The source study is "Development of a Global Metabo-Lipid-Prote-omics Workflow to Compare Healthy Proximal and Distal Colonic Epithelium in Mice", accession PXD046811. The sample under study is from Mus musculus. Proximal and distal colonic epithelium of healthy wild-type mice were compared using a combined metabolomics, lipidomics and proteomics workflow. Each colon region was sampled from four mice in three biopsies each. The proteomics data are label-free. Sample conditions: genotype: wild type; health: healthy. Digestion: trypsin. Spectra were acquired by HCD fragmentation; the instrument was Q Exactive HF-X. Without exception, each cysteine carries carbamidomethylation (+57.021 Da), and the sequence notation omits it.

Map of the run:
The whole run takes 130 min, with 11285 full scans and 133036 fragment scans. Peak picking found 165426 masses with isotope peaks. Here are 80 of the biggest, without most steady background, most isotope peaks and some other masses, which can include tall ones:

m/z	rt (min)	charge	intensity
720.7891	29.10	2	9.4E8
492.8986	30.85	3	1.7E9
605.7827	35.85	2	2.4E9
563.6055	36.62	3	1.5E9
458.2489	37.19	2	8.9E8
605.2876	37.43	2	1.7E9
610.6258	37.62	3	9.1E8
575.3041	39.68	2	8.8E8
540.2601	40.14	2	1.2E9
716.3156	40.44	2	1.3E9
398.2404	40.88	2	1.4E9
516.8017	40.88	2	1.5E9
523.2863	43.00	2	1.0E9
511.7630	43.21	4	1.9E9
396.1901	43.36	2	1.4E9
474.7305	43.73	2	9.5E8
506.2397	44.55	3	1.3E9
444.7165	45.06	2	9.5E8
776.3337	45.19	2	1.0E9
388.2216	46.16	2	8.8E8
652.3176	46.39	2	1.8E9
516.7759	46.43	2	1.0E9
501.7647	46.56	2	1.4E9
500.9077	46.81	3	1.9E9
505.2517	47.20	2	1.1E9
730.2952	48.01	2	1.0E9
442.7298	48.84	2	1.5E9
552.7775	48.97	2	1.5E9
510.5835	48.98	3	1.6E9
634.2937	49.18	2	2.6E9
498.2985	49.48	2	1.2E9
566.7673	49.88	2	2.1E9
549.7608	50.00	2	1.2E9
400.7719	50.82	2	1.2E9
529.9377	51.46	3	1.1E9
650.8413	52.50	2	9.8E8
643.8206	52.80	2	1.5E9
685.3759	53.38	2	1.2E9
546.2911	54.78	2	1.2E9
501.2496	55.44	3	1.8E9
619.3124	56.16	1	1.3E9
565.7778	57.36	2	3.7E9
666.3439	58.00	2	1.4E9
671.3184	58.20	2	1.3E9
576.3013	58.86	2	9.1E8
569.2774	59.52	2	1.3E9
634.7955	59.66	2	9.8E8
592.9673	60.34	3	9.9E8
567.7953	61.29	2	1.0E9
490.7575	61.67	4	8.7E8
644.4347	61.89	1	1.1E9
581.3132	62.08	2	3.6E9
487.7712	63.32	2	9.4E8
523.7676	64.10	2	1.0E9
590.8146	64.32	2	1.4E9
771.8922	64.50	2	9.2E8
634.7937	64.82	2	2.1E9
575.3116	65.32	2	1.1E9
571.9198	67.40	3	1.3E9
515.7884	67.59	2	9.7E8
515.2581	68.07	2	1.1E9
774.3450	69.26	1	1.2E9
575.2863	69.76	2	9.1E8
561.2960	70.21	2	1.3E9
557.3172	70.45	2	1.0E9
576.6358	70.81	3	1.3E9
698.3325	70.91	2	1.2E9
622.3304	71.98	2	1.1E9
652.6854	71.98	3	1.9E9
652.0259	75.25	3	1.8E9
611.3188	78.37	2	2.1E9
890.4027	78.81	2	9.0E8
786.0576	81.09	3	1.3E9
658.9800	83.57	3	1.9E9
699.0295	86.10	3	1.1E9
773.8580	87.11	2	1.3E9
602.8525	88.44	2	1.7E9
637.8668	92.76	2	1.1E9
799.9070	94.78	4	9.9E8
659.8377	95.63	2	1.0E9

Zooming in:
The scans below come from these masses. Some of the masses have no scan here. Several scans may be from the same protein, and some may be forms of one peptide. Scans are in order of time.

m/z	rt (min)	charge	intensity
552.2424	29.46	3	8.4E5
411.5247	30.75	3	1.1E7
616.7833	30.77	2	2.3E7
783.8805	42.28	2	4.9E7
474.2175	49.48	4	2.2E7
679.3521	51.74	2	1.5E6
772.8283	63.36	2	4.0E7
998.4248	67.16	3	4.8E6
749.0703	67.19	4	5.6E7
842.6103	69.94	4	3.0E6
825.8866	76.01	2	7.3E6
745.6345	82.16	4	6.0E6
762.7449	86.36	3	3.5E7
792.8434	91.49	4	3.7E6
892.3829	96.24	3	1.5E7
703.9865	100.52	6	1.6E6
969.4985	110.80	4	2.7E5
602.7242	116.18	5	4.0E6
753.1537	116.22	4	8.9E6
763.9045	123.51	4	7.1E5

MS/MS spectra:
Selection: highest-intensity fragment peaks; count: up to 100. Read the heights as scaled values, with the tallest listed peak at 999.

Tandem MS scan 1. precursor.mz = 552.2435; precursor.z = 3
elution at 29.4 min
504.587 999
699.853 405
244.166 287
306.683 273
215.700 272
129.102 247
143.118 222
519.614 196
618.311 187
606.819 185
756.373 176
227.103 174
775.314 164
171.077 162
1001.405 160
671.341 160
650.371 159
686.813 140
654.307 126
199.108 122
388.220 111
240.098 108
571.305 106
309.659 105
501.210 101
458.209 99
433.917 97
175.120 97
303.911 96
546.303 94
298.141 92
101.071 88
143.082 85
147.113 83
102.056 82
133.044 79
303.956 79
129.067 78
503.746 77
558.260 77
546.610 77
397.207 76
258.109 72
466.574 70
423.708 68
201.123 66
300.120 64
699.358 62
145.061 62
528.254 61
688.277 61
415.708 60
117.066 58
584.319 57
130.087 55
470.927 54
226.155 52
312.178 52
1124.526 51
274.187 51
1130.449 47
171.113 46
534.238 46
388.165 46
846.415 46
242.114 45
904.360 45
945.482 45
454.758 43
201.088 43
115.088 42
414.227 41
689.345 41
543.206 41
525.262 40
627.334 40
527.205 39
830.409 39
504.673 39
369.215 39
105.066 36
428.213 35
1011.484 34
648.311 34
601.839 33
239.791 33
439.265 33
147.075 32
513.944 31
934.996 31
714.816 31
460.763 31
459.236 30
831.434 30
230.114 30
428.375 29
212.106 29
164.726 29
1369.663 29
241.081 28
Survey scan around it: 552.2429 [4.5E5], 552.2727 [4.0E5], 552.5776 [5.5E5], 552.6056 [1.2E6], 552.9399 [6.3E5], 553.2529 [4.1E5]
Possible sequences:
1. PEAVQEPESCSEHR: confident
From: Mucin-2 (Muc2, Q80Z19)
Ions assigned:
immonium Q 101.07
immonium E 102.06
immonium C(cam) 133.04
y1 175.12
a2 199.11
y3-H2O²⁺ 212.11
b2 227.10
b3 298.14
y2 312.18
a4 369.22
y6²⁺ 388.17
b4 397.21
y8²⁺ 501.21
b5 525.26
y4 528.25
b6 654.31
y5 688.28
y12²⁺ 714.82
y6 775.31
y7 904.36
y8 1001.41
y9 1130.45

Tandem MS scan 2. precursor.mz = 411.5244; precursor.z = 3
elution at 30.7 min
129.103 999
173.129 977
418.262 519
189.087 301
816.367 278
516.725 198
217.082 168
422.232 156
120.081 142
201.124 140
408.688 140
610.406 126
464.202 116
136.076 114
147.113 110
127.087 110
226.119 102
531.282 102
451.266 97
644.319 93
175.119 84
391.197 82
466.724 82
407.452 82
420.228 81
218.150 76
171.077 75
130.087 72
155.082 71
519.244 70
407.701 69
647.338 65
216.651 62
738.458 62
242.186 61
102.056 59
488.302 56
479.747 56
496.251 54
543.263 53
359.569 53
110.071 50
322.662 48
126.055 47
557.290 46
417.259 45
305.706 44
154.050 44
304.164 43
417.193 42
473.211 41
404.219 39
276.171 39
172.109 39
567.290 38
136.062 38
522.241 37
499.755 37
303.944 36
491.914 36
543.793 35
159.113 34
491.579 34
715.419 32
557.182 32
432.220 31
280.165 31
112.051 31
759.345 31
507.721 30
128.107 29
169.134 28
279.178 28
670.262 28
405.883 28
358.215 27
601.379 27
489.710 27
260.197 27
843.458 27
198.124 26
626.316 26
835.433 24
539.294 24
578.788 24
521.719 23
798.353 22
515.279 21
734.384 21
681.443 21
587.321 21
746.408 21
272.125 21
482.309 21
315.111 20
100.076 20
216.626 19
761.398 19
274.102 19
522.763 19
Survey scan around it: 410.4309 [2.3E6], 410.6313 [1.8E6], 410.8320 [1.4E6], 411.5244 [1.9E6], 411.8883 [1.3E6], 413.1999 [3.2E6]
Possible sequences:
1. SLSEGDSHCLK: confident
From: Mucin-2 (Muc2, Q80Z19)
Ions assigned:
immonium E 102.06
immonium H 110.07
y1-H2O 129.10
y1-NH3 130.09
y1 147.11
a2 173.13
b2 201.12
y2-H2O 242.19
y2 260.20
internal-SEG 274.10
y5²⁺ 322.66
y7²⁺ 408.69
y3 420.23
y8-H2O²⁺ 464.20
y8²⁺ 473.21
y9-H2O²⁺ 507.72
y9²⁺ 516.73
y4 557.29
y5 644.32
y6 759.35
y7-H2O 798.35
y7 816.37
Probably co-isolated: FKDPVKDGEAK, 3+, precursor 411.89. Ions: y2 218.15, b2 276.17, b3 391.20, y5 519.24, b5 587.32, y6 647.34, b6 715.42, y7 746.41, y8 843.46

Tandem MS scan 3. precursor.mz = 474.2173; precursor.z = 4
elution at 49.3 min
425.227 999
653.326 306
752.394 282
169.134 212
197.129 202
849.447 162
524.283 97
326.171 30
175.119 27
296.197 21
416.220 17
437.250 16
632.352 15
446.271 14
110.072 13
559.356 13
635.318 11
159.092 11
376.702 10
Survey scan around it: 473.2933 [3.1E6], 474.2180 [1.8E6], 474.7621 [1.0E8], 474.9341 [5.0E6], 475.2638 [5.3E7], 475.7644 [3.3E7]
Possible sequences:
1. SRNHVCSTWGDFHYK: tentative
From: Mucin-2 (Muc2, Q80Z19), if the peptide is right
Ions assigned:
immonium H 110.07
immonium W 159.09

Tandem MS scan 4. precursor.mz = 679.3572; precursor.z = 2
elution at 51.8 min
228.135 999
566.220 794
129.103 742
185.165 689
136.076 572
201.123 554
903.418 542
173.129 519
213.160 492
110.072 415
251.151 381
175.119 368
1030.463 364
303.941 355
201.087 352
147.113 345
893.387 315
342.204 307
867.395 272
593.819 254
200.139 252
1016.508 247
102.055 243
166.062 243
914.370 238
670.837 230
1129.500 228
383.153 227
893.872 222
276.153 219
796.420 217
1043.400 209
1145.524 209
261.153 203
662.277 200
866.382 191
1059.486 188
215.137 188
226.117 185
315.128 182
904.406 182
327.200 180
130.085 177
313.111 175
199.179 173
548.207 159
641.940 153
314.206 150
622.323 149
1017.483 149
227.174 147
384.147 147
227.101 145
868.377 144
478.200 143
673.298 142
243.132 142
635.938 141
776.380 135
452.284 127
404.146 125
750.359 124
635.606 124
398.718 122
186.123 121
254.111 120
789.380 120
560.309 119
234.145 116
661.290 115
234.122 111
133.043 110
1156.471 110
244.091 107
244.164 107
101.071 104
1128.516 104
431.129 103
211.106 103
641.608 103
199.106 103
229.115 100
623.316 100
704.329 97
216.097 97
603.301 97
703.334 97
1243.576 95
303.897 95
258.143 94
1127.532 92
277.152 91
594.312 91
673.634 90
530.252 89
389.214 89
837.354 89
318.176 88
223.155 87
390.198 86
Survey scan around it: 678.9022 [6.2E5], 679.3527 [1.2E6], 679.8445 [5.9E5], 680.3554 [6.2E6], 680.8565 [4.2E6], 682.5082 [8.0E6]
Possible sequences:
1. LVEIN[+0.9840]GQNVENK: tentative
2. LVEINGQN[+0.9840]VENK: doubtful
3. LVEINGQ[+0.9840]NVENK: doubtful
From: Unconventional myosin-XVIIIa (Myo18a, Q9JMH9)
Ions assigned (first sequence):
immonium Q 101.07
immonium E 102.06
y1-H2O 129.10
y1-NH3 130.09
y1 147.11
a2 185.17
b2 213.16
y2 261.15
a3 314.21
b3 342.20
y3 390.20
y5 603.30
p-NH3²⁺ 670.84
y8 903.42
y9 1016.51
y10-H2O 1127.53
y10-NH3 1128.52
y10 1145.52

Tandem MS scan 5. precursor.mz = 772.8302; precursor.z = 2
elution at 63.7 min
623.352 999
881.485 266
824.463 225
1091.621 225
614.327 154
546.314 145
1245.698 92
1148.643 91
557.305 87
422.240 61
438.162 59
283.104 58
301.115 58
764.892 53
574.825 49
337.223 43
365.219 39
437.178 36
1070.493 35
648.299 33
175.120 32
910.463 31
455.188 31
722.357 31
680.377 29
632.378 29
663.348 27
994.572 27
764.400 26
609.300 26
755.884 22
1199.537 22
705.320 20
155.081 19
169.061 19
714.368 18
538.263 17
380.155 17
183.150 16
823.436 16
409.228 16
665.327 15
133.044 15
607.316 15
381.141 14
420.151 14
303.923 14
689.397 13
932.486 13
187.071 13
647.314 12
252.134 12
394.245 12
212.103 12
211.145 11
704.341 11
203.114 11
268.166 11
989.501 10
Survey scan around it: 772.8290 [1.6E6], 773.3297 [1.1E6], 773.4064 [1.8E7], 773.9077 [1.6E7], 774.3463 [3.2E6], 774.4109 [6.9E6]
Possible sequences:
1. GGACECSTLAEFSR: fairly confident
From: Mucin-2 (Muc2, Q80Z19)
Ions assigned:
immonium C(cam) 133.04
y1 175.12
y4 538.26
y5 609.30
y7 823.44
y8 910.46
y9 1070.49
y10 1199.54

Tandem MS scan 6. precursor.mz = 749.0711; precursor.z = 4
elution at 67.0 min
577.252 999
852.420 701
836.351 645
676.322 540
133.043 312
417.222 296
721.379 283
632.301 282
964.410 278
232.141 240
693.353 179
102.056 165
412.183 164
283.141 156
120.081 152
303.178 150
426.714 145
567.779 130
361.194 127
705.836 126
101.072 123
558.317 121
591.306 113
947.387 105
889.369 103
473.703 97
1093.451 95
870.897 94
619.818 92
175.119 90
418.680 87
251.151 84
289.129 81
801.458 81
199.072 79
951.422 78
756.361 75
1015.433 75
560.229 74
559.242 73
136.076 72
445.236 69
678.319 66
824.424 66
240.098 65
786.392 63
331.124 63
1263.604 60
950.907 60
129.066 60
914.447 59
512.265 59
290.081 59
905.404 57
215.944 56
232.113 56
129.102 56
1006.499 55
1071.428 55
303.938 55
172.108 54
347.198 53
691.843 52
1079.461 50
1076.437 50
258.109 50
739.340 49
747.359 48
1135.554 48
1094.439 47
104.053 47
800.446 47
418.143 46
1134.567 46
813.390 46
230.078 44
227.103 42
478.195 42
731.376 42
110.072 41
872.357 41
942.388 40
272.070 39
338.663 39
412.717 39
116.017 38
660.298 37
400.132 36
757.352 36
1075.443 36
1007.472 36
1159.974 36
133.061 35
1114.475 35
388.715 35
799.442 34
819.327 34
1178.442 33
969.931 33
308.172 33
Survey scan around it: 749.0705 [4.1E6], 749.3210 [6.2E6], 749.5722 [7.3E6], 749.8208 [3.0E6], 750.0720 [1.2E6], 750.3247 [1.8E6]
Possible sequences:
1. LHGHLYMPGQEFTNDCEQCVCNAGR: confident
From: Mucin-2 (Muc2, Q80Z19)
Ions assigned:
immonium Q 101.07
immonium E 102.06
immonium M 104.05
immonium H 110.07
immonium F 120.08
internal-AG 129.07
immonium C(cam) 133.04
immonium Y 136.08
y1 175.12
internal-ND 230.08
y2 232.14
internal-QE-H2O 240.10
b2 251.15
internal-QE 258.11
internal-CE-H2O 272.07
internal-PGQ 283.14
y5²⁺ 289.13
internal-CE 290.08
y3 303.18
b3 308.17
internal-TND 331.12
y6²⁺ 338.66
b6²⁺ 361.19
internal-CEQ-H2O 400.13
internal-PGQE 412.18
y4 417.22
internal-CEQ 418.14
y7²⁺ 418.68
b7²⁺ 426.71
b4 445.24
internal-FTND 478.20
b5 558.32
y5-NH3 560.23
b10²⁺ 567.78
y5 577.25
b11²⁺ 632.30
internal-PGQEFT 660.30
y6 676.32
b12²⁺ 705.84
b6 721.38
b13-H2O²⁺ 747.36
b13²⁺ 756.36
y7-NH3 819.33
a7 824.42
y7 836.35
b7 852.42
b15²⁺ 870.90
y8-NH3 947.39
b16²⁺ 950.91
y8 964.41
b9 1006.50
b17²⁺ 1015.43
y18²⁺ 1071.43
y9-H2O 1075.44
y9-NH3 1076.44
b18²⁺ 1079.46
y9 1093.45
b11 1263.60

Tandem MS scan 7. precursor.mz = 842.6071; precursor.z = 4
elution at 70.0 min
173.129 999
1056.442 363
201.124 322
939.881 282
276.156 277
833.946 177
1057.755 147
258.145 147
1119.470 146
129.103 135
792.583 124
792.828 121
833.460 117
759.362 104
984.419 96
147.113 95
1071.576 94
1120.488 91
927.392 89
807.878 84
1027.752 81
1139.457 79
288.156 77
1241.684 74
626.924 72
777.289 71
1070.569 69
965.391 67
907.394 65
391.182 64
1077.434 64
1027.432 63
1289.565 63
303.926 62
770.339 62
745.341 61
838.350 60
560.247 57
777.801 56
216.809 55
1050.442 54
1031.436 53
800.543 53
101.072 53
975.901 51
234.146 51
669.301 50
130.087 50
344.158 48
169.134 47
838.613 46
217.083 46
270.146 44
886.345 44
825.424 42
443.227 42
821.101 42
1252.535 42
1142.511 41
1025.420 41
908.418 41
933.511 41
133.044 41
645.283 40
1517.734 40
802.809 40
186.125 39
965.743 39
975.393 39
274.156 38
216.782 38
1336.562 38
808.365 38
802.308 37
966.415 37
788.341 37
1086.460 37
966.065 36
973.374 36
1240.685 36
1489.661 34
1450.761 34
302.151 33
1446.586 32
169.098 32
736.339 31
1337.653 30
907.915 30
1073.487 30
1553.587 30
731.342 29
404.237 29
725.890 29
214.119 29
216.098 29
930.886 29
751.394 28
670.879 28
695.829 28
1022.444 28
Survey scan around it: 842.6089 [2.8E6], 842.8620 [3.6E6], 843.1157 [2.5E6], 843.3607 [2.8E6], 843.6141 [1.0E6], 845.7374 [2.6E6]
Possible sequences:
1. SLSEGDSHCLKGFAPVEGCGCPDHTFMDEK: confident
From: Mucin-2 (Muc2, Q80Z19)
Ions assigned:
y1-H2O 129.10
y1-NH3 130.09
immonium C(cam) 133.04
y1 147.11
internal-AP 169.10
a2 173.13
internal-KG 186.13
b2 201.12
internal-SE 217.08
y2-H2O 258.15
b3-H2O 270.15
y2 276.16
b3 288.16
y3 391.18
y9²⁺ 560.25
y16³⁺ 626.92
y5 669.30
b14-H2O²⁺ 736.34
b14²⁺ 745.34
y6 770.34
y13²⁺ 777.29
y28⁴⁺ 792.58
y28⁴⁺ iso1 792.83
p-NH3⁴⁺ 838.35
y7 907.39
b17²⁺ 907.92
b17²⁺ iso1 908.42
y16-H2O²⁺ 930.89
y16²⁺ 939.88
y25³⁺ 965.39
b9 973.37
y17²⁺ 975.39
y17²⁺ iso1 975.90
y26³⁺ 984.42
y8 1022.44
y27³⁺ 1027.43
b28³⁺ 1031.44
y28³⁺ 1056.44
y19²⁺ 1077.43
b10 1086.46
y9 1119.47
b14 1489.66
y13 1553.59

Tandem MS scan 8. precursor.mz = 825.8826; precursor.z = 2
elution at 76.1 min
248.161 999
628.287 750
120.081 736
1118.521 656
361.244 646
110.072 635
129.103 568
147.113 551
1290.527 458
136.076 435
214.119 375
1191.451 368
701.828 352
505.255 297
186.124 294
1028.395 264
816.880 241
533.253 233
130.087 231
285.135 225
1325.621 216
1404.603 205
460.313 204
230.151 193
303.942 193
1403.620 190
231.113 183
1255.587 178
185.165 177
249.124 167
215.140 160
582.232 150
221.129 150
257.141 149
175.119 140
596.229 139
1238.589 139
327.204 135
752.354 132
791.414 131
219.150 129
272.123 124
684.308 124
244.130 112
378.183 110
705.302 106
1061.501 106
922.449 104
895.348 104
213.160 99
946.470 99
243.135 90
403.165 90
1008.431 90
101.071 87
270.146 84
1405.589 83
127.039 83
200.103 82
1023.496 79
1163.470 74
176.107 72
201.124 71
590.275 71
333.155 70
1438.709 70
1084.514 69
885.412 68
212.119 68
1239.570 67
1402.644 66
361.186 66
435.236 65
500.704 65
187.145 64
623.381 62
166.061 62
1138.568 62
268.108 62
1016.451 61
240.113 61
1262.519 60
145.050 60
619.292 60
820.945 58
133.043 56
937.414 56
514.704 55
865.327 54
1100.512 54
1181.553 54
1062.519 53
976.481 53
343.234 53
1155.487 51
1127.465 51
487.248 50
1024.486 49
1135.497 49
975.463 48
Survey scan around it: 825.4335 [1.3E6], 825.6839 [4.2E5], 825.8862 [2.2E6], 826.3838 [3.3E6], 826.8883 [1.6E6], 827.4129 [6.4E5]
Possible sequences:
1. FTFHGDCYYVLTK: confident
From: Mucin-2 (Muc2, Q80Z19)
Ions assigned:
immonium H 110.07
immonium F 120.08
y1-H2O 129.10
y1-NH3 130.09
immonium C(cam) 133.04
immonium Y 136.08
y1 147.11
internal-VL-CO 185.17
internal-LT-CO 187.15
internal-VL 213.16
internal-LT 215.14
a2 221.13
y2-H2O 230.15
b2-H2O 231.11
y2 248.16
b2 249.12
internal-FH-CO 257.14
internal-FH 285.14
y3-H2O 343.23
y3 361.24
b3-H2O 378.18
y4 460.31
a4 505.26
b8²⁺ 514.70
b4 533.25
b5 590.28
b9²⁺ 596.23
y10-H2O²⁺ 619.29
y5 623.38
y10²⁺ 628.29
y11²⁺ 701.83
b6 705.30
y12²⁺ 752.35
p-H2O²⁺ 816.88
b7 865.33
y7 946.47
b8 1028.40
y8 1061.50
y9-H2O 1100.51
y9 1118.52
a9 1163.47
b9 1191.45
y10 1255.59
b10 1290.53
y11 1402.64
b11 1403.62

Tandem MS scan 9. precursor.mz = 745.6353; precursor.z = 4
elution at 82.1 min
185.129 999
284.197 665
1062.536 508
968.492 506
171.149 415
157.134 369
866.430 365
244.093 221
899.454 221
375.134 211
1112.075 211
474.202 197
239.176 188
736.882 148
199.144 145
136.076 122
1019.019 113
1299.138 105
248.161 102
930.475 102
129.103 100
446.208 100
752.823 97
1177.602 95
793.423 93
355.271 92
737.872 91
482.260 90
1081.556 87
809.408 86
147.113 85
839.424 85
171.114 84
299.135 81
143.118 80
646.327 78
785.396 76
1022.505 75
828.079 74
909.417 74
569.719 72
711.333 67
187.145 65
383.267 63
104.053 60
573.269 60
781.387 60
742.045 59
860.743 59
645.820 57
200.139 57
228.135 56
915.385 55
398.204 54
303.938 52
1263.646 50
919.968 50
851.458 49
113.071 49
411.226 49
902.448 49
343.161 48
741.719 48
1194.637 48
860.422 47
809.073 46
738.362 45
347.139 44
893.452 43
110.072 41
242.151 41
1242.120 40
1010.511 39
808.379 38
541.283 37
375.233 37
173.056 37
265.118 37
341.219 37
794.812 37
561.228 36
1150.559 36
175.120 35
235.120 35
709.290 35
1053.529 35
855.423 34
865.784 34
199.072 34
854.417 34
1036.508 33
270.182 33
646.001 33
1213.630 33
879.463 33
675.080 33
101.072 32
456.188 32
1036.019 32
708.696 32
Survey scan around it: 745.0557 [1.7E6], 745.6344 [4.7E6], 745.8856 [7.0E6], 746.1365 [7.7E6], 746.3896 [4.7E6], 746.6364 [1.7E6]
Possible sequences:
1. LAVVN[+0.9840]GAMVSTPHYSSGLLIEKNDAYTK: fairly confident
From: Mucin-2 (Muc2, Q80Z19)
Ions assigned:
immonium M 104.05
immonium H 110.07
y1-H2O 129.10
immonium Y 136.08
internal-AV-CO 143.12
y1 147.11
a2 157.13
internal-AV 171.11
internal-VV-CO 171.15
internal-N[+0.9840]G 173.06
b2 185.13
internal-VV 199.14
internal-PH 235.12
internal-N[+0.9840]GA 244.09
y2 248.16
internal-YT 265.12
internal-AVV 270.18
b3 284.20
internal-VN[+0.9840]GA 343.16
a4 355.27
internal-N[+0.9840]GAM 375.13
b4 383.27
y3 411.23
y4 482.26
y9²⁺ 541.28
y17³⁺ 646.00
y19³⁺ 708.70
y6 711.33
y20³⁺ 741.72
y21³⁺ 785.40
b16²⁺ 808.38
y22³⁺ 809.07
y22³⁺ iso1 809.41
y23³⁺ 828.08
y7 839.42
y24³⁺ 866.43
b18²⁺ 893.45
y25³⁺ 899.45
y16²⁺ 919.97
y17²⁺ 968.49
y18-NH3²⁺ 1010.51
y18²⁺ 1019.02
y19-H2O²⁺ 1053.53
y19²⁺ 1062.54
y9 1081.56
y20²⁺ 1112.08
y21²⁺ 1177.60
y10 1194.64
y24²⁺ 1299.14

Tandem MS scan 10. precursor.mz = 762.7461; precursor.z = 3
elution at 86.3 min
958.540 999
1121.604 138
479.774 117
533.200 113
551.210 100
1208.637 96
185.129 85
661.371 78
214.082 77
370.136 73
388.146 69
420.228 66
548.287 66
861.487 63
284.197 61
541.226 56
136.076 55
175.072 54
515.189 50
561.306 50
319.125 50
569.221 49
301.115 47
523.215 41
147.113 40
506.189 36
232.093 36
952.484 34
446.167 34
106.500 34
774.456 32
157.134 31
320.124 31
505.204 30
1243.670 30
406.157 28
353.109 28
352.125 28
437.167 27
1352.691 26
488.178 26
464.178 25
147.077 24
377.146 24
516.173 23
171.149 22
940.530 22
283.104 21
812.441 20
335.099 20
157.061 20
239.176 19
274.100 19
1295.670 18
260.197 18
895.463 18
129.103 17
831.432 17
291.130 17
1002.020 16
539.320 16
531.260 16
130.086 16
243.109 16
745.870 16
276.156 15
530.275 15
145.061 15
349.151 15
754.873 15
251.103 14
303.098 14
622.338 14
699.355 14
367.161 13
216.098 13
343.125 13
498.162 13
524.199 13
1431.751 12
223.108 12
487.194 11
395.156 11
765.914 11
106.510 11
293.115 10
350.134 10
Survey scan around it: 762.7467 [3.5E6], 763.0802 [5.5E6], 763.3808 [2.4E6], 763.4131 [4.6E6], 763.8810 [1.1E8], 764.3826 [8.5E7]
Against scan 9, the neutral mass is about 693.30 Da lighter. Shared peaks include scan 9's b2, b3 and y1. Moved by the same mass, divided by the ion's charge: that scan's y24²⁺ to 952.48 (y18²⁺ here).
Possible sequences:
1. LAVVNGAMVSTPHYSSGLLIEK: fairly confident
From: Mucin-2 (Muc2, Q80Z19)
Ions assigned:
y1-H2O 129.10
y1-NH3 130.09
immonium Y 136.08
y1 147.11
a2 157.13
b2 185.13
y2 276.16
b3 284.20
y11²⁺ 622.34
y14²⁺ 765.91
y15²⁺ 831.43
y17²⁺ 895.46
y18²⁺ 952.48
y19²⁺ 1002.02
y11 1243.67
y13 1431.75

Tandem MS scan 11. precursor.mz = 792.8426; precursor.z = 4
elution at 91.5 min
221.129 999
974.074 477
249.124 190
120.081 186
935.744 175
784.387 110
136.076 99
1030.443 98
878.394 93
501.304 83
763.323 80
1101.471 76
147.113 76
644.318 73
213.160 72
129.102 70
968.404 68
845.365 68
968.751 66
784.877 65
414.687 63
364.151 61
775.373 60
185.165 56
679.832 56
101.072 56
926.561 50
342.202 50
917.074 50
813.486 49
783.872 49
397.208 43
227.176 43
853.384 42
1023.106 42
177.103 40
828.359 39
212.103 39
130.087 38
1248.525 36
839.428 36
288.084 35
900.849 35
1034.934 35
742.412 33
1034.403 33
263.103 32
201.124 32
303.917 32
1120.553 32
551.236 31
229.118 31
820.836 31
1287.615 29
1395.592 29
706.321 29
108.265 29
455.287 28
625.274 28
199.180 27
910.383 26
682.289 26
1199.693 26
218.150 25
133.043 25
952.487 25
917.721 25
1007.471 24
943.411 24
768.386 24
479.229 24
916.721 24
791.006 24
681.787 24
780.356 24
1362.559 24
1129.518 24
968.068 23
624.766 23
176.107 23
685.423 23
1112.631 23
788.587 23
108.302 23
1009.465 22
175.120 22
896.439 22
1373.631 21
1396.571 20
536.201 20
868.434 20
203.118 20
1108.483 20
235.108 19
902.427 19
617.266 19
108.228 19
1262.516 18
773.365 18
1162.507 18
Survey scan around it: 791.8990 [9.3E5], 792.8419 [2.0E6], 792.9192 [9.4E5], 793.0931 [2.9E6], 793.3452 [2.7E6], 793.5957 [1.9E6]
Possible sequences:
1. TFDGDVYRFPGLCDYNFASDCRDSYK: confident
From: Mucin-2 (Muc2, Q80Z19)
Ions assigned:
immonium F 120.08
y1-H2O 129.10
y1-NH3 130.09
immonium C(cam) 133.04
immonium Y 136.08
y1 147.11
a2 221.13
internal-FD-CO 235.11
b2 249.12
internal-FD 263.10
internal-DGD 288.08
b3 364.15
y3 397.21
y6²⁺ 414.69
b5 536.20
y9²⁺ 551.24
b6-H2O 617.27
y10²⁺ 624.77
y10²⁺ iso1 625.27
y11²⁺ 681.79
y11²⁺ iso1 682.29
y12²⁺ 763.32
p-NH3⁴⁺ 788.59
y19³⁺ 791.01
y13²⁺ 820.84
y6 828.36
y20³⁺ 845.37
y21³⁺ 878.39
y14²⁺ 900.85
y22³⁺ 916.72
y23³⁺ 935.74
y7 943.41
y24³⁺ 974.07
y25³⁺ 1023.11
y8 1030.44
y9 1101.47
b20-NH3²⁺ 1162.51
y10 1248.53
y11 1362.56

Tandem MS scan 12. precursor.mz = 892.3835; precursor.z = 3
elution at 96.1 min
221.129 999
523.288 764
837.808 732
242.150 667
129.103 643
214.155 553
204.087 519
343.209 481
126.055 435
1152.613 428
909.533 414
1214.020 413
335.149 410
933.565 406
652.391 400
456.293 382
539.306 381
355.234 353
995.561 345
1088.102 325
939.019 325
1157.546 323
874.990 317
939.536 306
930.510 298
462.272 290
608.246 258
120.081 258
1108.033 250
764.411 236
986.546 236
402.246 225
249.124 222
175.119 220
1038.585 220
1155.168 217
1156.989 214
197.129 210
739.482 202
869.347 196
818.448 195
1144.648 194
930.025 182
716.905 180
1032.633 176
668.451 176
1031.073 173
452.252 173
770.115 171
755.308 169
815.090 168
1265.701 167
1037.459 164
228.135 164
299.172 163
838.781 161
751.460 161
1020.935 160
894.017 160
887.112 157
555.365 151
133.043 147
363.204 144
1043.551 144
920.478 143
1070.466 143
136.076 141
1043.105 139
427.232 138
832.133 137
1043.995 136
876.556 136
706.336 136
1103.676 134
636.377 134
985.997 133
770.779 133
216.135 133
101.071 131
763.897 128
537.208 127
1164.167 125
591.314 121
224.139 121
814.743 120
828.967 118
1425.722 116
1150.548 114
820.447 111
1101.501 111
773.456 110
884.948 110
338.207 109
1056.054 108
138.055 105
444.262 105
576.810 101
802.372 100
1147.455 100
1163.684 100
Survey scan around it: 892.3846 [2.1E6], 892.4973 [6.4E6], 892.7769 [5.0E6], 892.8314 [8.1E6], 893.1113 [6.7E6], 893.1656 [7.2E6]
Compared with scan 11, this peptide measures about 493.21 Da lighter. Shared peaks include scan 11's b2. Shifted by that mass: that scan's y6 to 335.15 (y2 here), y9 to 608.25 (y5 here), y10 to 755.31 (y6 here), y11 to 869.35 (y7 here).
Possible sequences:
1. TFDGDVYRFPGLCDYNFASDCR: confident
From: Mucin-2 (Muc2, Q80Z19)
Ions assigned:
immonium F 120.08
immonium C(cam) 133.04
immonium Y 136.08
y1 175.12
a2 221.13
b2 249.12
y2 335.15
y4 537.21
y5 608.25
y6 755.31
y7 869.35
y16²⁺ 1020.94
y17²⁺ 1070.47
b9 1101.50
y9 1147.46
y20²⁺ 1214.02
Probably co-isolated: FSKVEDMAELTCLNEASVLHNLR, 3+, precursor 892.78. Ions: b3 363.20, y3 402.25, b4 462.27, y4 539.31, b5 591.31, y5 652.39, b6 706.34, y6 751.46, b9 1037.46, b10 1150.55, y10 1152.61, y11 1265.70, y12 1425.72

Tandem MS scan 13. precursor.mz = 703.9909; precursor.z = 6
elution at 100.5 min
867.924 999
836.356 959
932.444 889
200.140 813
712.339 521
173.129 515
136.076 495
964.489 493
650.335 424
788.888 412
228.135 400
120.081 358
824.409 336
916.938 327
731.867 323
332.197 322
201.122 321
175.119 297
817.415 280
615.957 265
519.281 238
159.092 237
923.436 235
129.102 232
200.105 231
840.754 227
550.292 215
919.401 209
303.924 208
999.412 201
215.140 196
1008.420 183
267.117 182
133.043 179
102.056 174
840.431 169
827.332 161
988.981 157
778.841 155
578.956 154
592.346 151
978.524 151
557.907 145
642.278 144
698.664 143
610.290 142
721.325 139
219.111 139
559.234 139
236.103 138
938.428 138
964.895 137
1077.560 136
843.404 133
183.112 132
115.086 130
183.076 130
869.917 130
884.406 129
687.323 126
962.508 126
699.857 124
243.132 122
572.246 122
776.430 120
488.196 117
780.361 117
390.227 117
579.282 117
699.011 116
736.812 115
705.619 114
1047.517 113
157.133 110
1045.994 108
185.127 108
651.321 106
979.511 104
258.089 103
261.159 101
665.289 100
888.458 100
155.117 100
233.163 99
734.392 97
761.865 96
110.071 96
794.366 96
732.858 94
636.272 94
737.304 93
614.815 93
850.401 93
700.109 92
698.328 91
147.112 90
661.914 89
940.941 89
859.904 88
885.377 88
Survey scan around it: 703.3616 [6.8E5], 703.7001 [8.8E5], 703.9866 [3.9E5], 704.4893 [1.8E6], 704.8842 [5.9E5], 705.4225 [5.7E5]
Possible sequences:
1. AQSSCHDKLDWLDDPCSLNIESANYAEHWCSLLKR: confident
From: Mucin-2 (Muc2, Q80Z19)
Ions assigned:
immonium E 102.06
immonium H 110.07
immonium C(cam) 133.04
immonium Y 136.08
immonium W 159.09
internal-SL-CO 173.13
y1 175.12
b2-NH3 183.08
internal-SL-H2O 183.11
b2 200.11
y3-NH3²⁺ 200.14
internal-SL 201.12
internal-IE-CO 215.14
internal-LN 228.14
internal-IE 243.13
internal-PC 258.09
y8²⁺ 550.29
b14³⁺ 557.91
internal-PCSLN 572.25
y14³⁺ 578.96
y9²⁺ 614.82
y10²⁺ 650.34
b12-H2O²⁺ 712.34
b12²⁺ 721.33
y11²⁺ 731.87
y6 776.43
b13²⁺ 778.84
y12-NH3²⁺ 780.36
y12²⁺ 788.89
y13²⁺ 824.41
b14²⁺ 836.36
y14²⁺ 867.92
y15-H2O²⁺ 923.44
y15²⁺ 932.44
y7 962.51
b16²⁺ 964.90
y16²⁺ 988.98
b17-H2O²⁺ 999.41
b17²⁺ 1008.42
y17²⁺ 1045.99

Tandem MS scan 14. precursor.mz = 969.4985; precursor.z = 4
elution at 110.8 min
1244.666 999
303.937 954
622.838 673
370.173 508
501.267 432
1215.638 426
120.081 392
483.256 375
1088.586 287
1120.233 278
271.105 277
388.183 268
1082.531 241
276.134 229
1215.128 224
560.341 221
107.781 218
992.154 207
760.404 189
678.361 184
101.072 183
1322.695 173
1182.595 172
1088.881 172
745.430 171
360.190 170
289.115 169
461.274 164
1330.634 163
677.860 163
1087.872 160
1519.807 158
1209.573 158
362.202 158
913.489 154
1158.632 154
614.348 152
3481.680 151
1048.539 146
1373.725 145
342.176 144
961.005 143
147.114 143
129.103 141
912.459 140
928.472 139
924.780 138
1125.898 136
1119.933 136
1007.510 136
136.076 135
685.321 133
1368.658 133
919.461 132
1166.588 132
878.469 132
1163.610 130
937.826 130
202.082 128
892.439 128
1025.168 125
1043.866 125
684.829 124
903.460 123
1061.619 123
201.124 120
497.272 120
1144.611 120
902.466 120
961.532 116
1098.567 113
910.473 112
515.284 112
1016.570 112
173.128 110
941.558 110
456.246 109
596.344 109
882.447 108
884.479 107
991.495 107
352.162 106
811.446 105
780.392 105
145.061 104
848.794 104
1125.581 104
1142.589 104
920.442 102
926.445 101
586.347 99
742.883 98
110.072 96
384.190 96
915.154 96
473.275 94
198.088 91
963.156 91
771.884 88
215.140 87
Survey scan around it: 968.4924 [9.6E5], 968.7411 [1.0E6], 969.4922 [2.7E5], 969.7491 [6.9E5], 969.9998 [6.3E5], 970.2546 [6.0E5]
Possible sequences:
1. SGGSVLLNEM[+15.9949]EVTLPHVAASFSIFQPSSYHIVVNTK: fairly confident
From: Mucin-2 (Muc2, Q80Z19)
Ions assigned:
immonium Q 101.07
immonium H 110.07
immonium F 120.08
y1-H2O 129.10
immonium Y 136.08
b2 145.06
y1 147.11
b3 202.08
b4-H2O 271.11
b4 289.12
a5 360.19
y3 362.20
b5-H2O 370.17
b5 388.18
y4 461.27
a6 473.28
b6-H2O 483.26
b6 501.27
y5 560.34
b7-H2O 596.34
b7 614.35
y11²⁺ 622.84
y12-H2O²⁺ 677.86
y12-NH3²⁺ 678.36
y13²⁺ 760.40
y19²⁺ 1048.54
y29³⁺ 1087.87
y30³⁺ 1125.58
y21²⁺ 1166.59
y22²⁺ 1215.13
y22²⁺ iso1 1215.64
y11 1244.67
y13 1519.81

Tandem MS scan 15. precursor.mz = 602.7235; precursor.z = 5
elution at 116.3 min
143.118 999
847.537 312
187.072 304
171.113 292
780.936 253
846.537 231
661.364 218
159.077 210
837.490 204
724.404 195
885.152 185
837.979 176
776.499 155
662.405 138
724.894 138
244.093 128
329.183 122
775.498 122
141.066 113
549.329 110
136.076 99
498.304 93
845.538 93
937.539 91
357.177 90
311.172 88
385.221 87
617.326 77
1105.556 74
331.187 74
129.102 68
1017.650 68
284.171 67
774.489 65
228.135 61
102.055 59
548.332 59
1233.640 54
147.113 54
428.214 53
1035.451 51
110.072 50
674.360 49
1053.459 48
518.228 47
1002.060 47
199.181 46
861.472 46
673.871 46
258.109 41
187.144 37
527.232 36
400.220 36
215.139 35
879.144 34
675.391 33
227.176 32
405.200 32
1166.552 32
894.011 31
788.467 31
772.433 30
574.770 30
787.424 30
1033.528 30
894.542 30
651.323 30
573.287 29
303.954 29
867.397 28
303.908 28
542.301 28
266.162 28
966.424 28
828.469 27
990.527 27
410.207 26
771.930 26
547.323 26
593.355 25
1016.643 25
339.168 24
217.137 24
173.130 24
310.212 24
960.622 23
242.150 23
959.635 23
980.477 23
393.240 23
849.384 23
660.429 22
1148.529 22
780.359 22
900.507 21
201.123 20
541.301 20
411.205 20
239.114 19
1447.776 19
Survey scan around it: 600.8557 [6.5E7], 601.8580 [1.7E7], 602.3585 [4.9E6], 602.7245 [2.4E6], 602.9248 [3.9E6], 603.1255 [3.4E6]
Possible sequences:
1. GLGEAGGHSQIESILITIKDDTIYLTHK: confident
From: Mucin-2 (Muc2, Q80Z19)
Ions assigned:
immonium E 102.06
immonium H 110.07
y1-H2O 129.10
immonium Y 136.08
a2 143.12
y1 147.11
internal-GE-CO 159.08
b2 171.11
internal-SI-CO 173.13
internal-GE 187.07
internal-IT-CO 187.14
internal-IL-CO 199.18
internal-SI 201.12
internal-IT 215.14
internal-IL 227.18
b3 228.14
internal-TH 239.11
internal-QI 242.15
internal-GEA 258.11
y2-H2O 266.16
y2 284.17
a4 329.18
y5²⁺ 331.19
b4-H2O 339.17
b4 357.18
y3 385.22
a5 400.22
b5-H2O 410.21
b5 428.21
y4 498.30
y10²⁺ 617.33
y5 661.36
y11²⁺ 673.87
y12²⁺ 724.40
y13-H2O²⁺ 771.93
y13-NH3²⁺ 772.43
y13²⁺ 780.94
y14-H2O²⁺ 828.47
y14²⁺ 837.49
y23³⁺ 861.47
y24³⁺ 885.15
y15²⁺ 894.01
y16²⁺ 937.54
y8 990.53
y17²⁺ 1002.06
y9 1105.56
y10 1233.64
y12 1447.78

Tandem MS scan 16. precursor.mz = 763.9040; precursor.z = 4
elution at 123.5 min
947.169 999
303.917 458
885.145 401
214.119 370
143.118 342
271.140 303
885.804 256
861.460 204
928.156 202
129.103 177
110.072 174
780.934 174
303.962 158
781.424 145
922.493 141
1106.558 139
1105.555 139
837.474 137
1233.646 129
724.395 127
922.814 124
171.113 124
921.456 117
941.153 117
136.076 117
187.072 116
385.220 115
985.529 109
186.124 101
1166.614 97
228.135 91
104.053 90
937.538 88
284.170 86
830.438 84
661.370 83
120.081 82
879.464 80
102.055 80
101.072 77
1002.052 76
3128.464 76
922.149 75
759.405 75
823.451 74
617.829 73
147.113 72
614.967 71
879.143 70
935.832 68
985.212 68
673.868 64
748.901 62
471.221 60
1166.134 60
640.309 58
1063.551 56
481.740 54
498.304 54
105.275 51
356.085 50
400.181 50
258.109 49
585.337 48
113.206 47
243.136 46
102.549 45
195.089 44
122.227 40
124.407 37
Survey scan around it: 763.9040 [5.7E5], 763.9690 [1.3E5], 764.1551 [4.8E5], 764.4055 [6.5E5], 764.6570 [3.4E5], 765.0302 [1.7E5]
Compared with scan 15, this peptide measures about 43.01 Da heavier. Recurring here: scan 15's y11²⁺, y12²⁺, y13²⁺, y14²⁺, y16²⁺, y17²⁺, y23³⁺ and y24³⁺. Moved by the same mass: that scan's b2 to 214.12, b3 to 271.14, b4 to 400.18, b5 to 471.22.
Possible sequences:
1. [+43.0058]-GLGEAGGHSQIESILITIKDDTIYLTHK: fairly confident
From: Mucin-2 (Muc2, Q80Z19)
Ions assigned:
immonium Q 101.07
immonium E 102.06
immonium H 110.07
y1-H2O 129.10
immonium Y 136.08
internal-LG-CO 143.12
y1 147.11
internal-LG 171.11
a2 186.12
internal-GE 187.07
internal-GH 195.09
b2 214.12
internal-IE 243.14
internal-GEA 258.11
b3 271.14
y2 284.17
y3 385.22
b4 400.18
b5 471.22
y4 498.30
y5 661.37
y11²⁺ 673.87
y12²⁺ 724.40
p-H2O⁴⁺ 759.41
y13²⁺ 780.93
y21³⁺ 823.45
y14²⁺ 837.47
y23³⁺ 861.46
y24³⁺ 885.15
y25³⁺ 928.16
y16²⁺ 937.54
y26³⁺ 947.17
y17²⁺ 1002.05
y9 1105.56
y9 iso1 1106.56
y20²⁺ 1166.13
y10 1233.65

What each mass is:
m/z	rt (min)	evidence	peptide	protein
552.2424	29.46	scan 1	PEAVQEPESCSEHR	Muc2
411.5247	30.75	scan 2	SLSEGDSHCLK	Muc2
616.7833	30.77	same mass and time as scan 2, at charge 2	SLSEGDSHCLK	Muc2
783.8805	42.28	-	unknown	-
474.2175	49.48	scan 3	SRNHVCSTWGDFHYK (uncertain)	Muc2, if the peptide is right
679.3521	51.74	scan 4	LVEIN[+0.9840]GQNVENK (site uncertain)	Myo18a
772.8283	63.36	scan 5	GGACECSTLAEFSR	Muc2
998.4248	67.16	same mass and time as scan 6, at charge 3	LHGHLYMPGQEFTNDCEQCVCNAGR	Muc2
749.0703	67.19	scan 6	LHGHLYMPGQEFTNDCEQCVCNAGR	Muc2
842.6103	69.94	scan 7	SLSEGDSHCLKGFAPVEGCGCPDHTFMDEK	Muc2
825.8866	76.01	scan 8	FTFHGDCYYVLTK	Muc2
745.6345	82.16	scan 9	LAVVN[+0.9840]GAMVSTPHYSSGLLIEKNDAYTK	Muc2
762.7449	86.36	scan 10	LAVVNGAMVSTPHYSSGLLIEK	Muc2
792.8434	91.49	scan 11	TFDGDVYRFPGLCDYNFASDCRDSYK	Muc2
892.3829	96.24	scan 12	TFDGDVYRFPGLCDYNFASDCR	Muc2
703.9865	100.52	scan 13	AQSSCHDKLDWLDDPCSLNIESANYAEHWCSLLKR	Muc2
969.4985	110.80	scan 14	SGGSVLLNEM[+15.9949]EVTLPHVAASFSIFQPSSYHIVVNTK	Muc2
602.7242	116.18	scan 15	GLGEAGGHSQIESILITIKDDTIYLTHK	Muc2
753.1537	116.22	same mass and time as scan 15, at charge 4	GLGEAGGHSQIESILITIKDDTIYLTHK	Muc2
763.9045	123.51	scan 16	[+43.0058]-GLGEAGGHSQIESILITIKDDTIYLTHK	Muc2

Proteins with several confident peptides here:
- Scans 1, 2, 5, 6, 7, 8, 9, 10, 11, 12, 13, 14, 15 and 16: 13 peptides of Mucin-2 (Muc2, Q80Z19). These scans cover residues 44-69, 78-133, 207-220, 258-271, 353-377, 405-417, 460-495, 557-591 and 678-707 of its 4576 residues. Scan 3 may belong here too.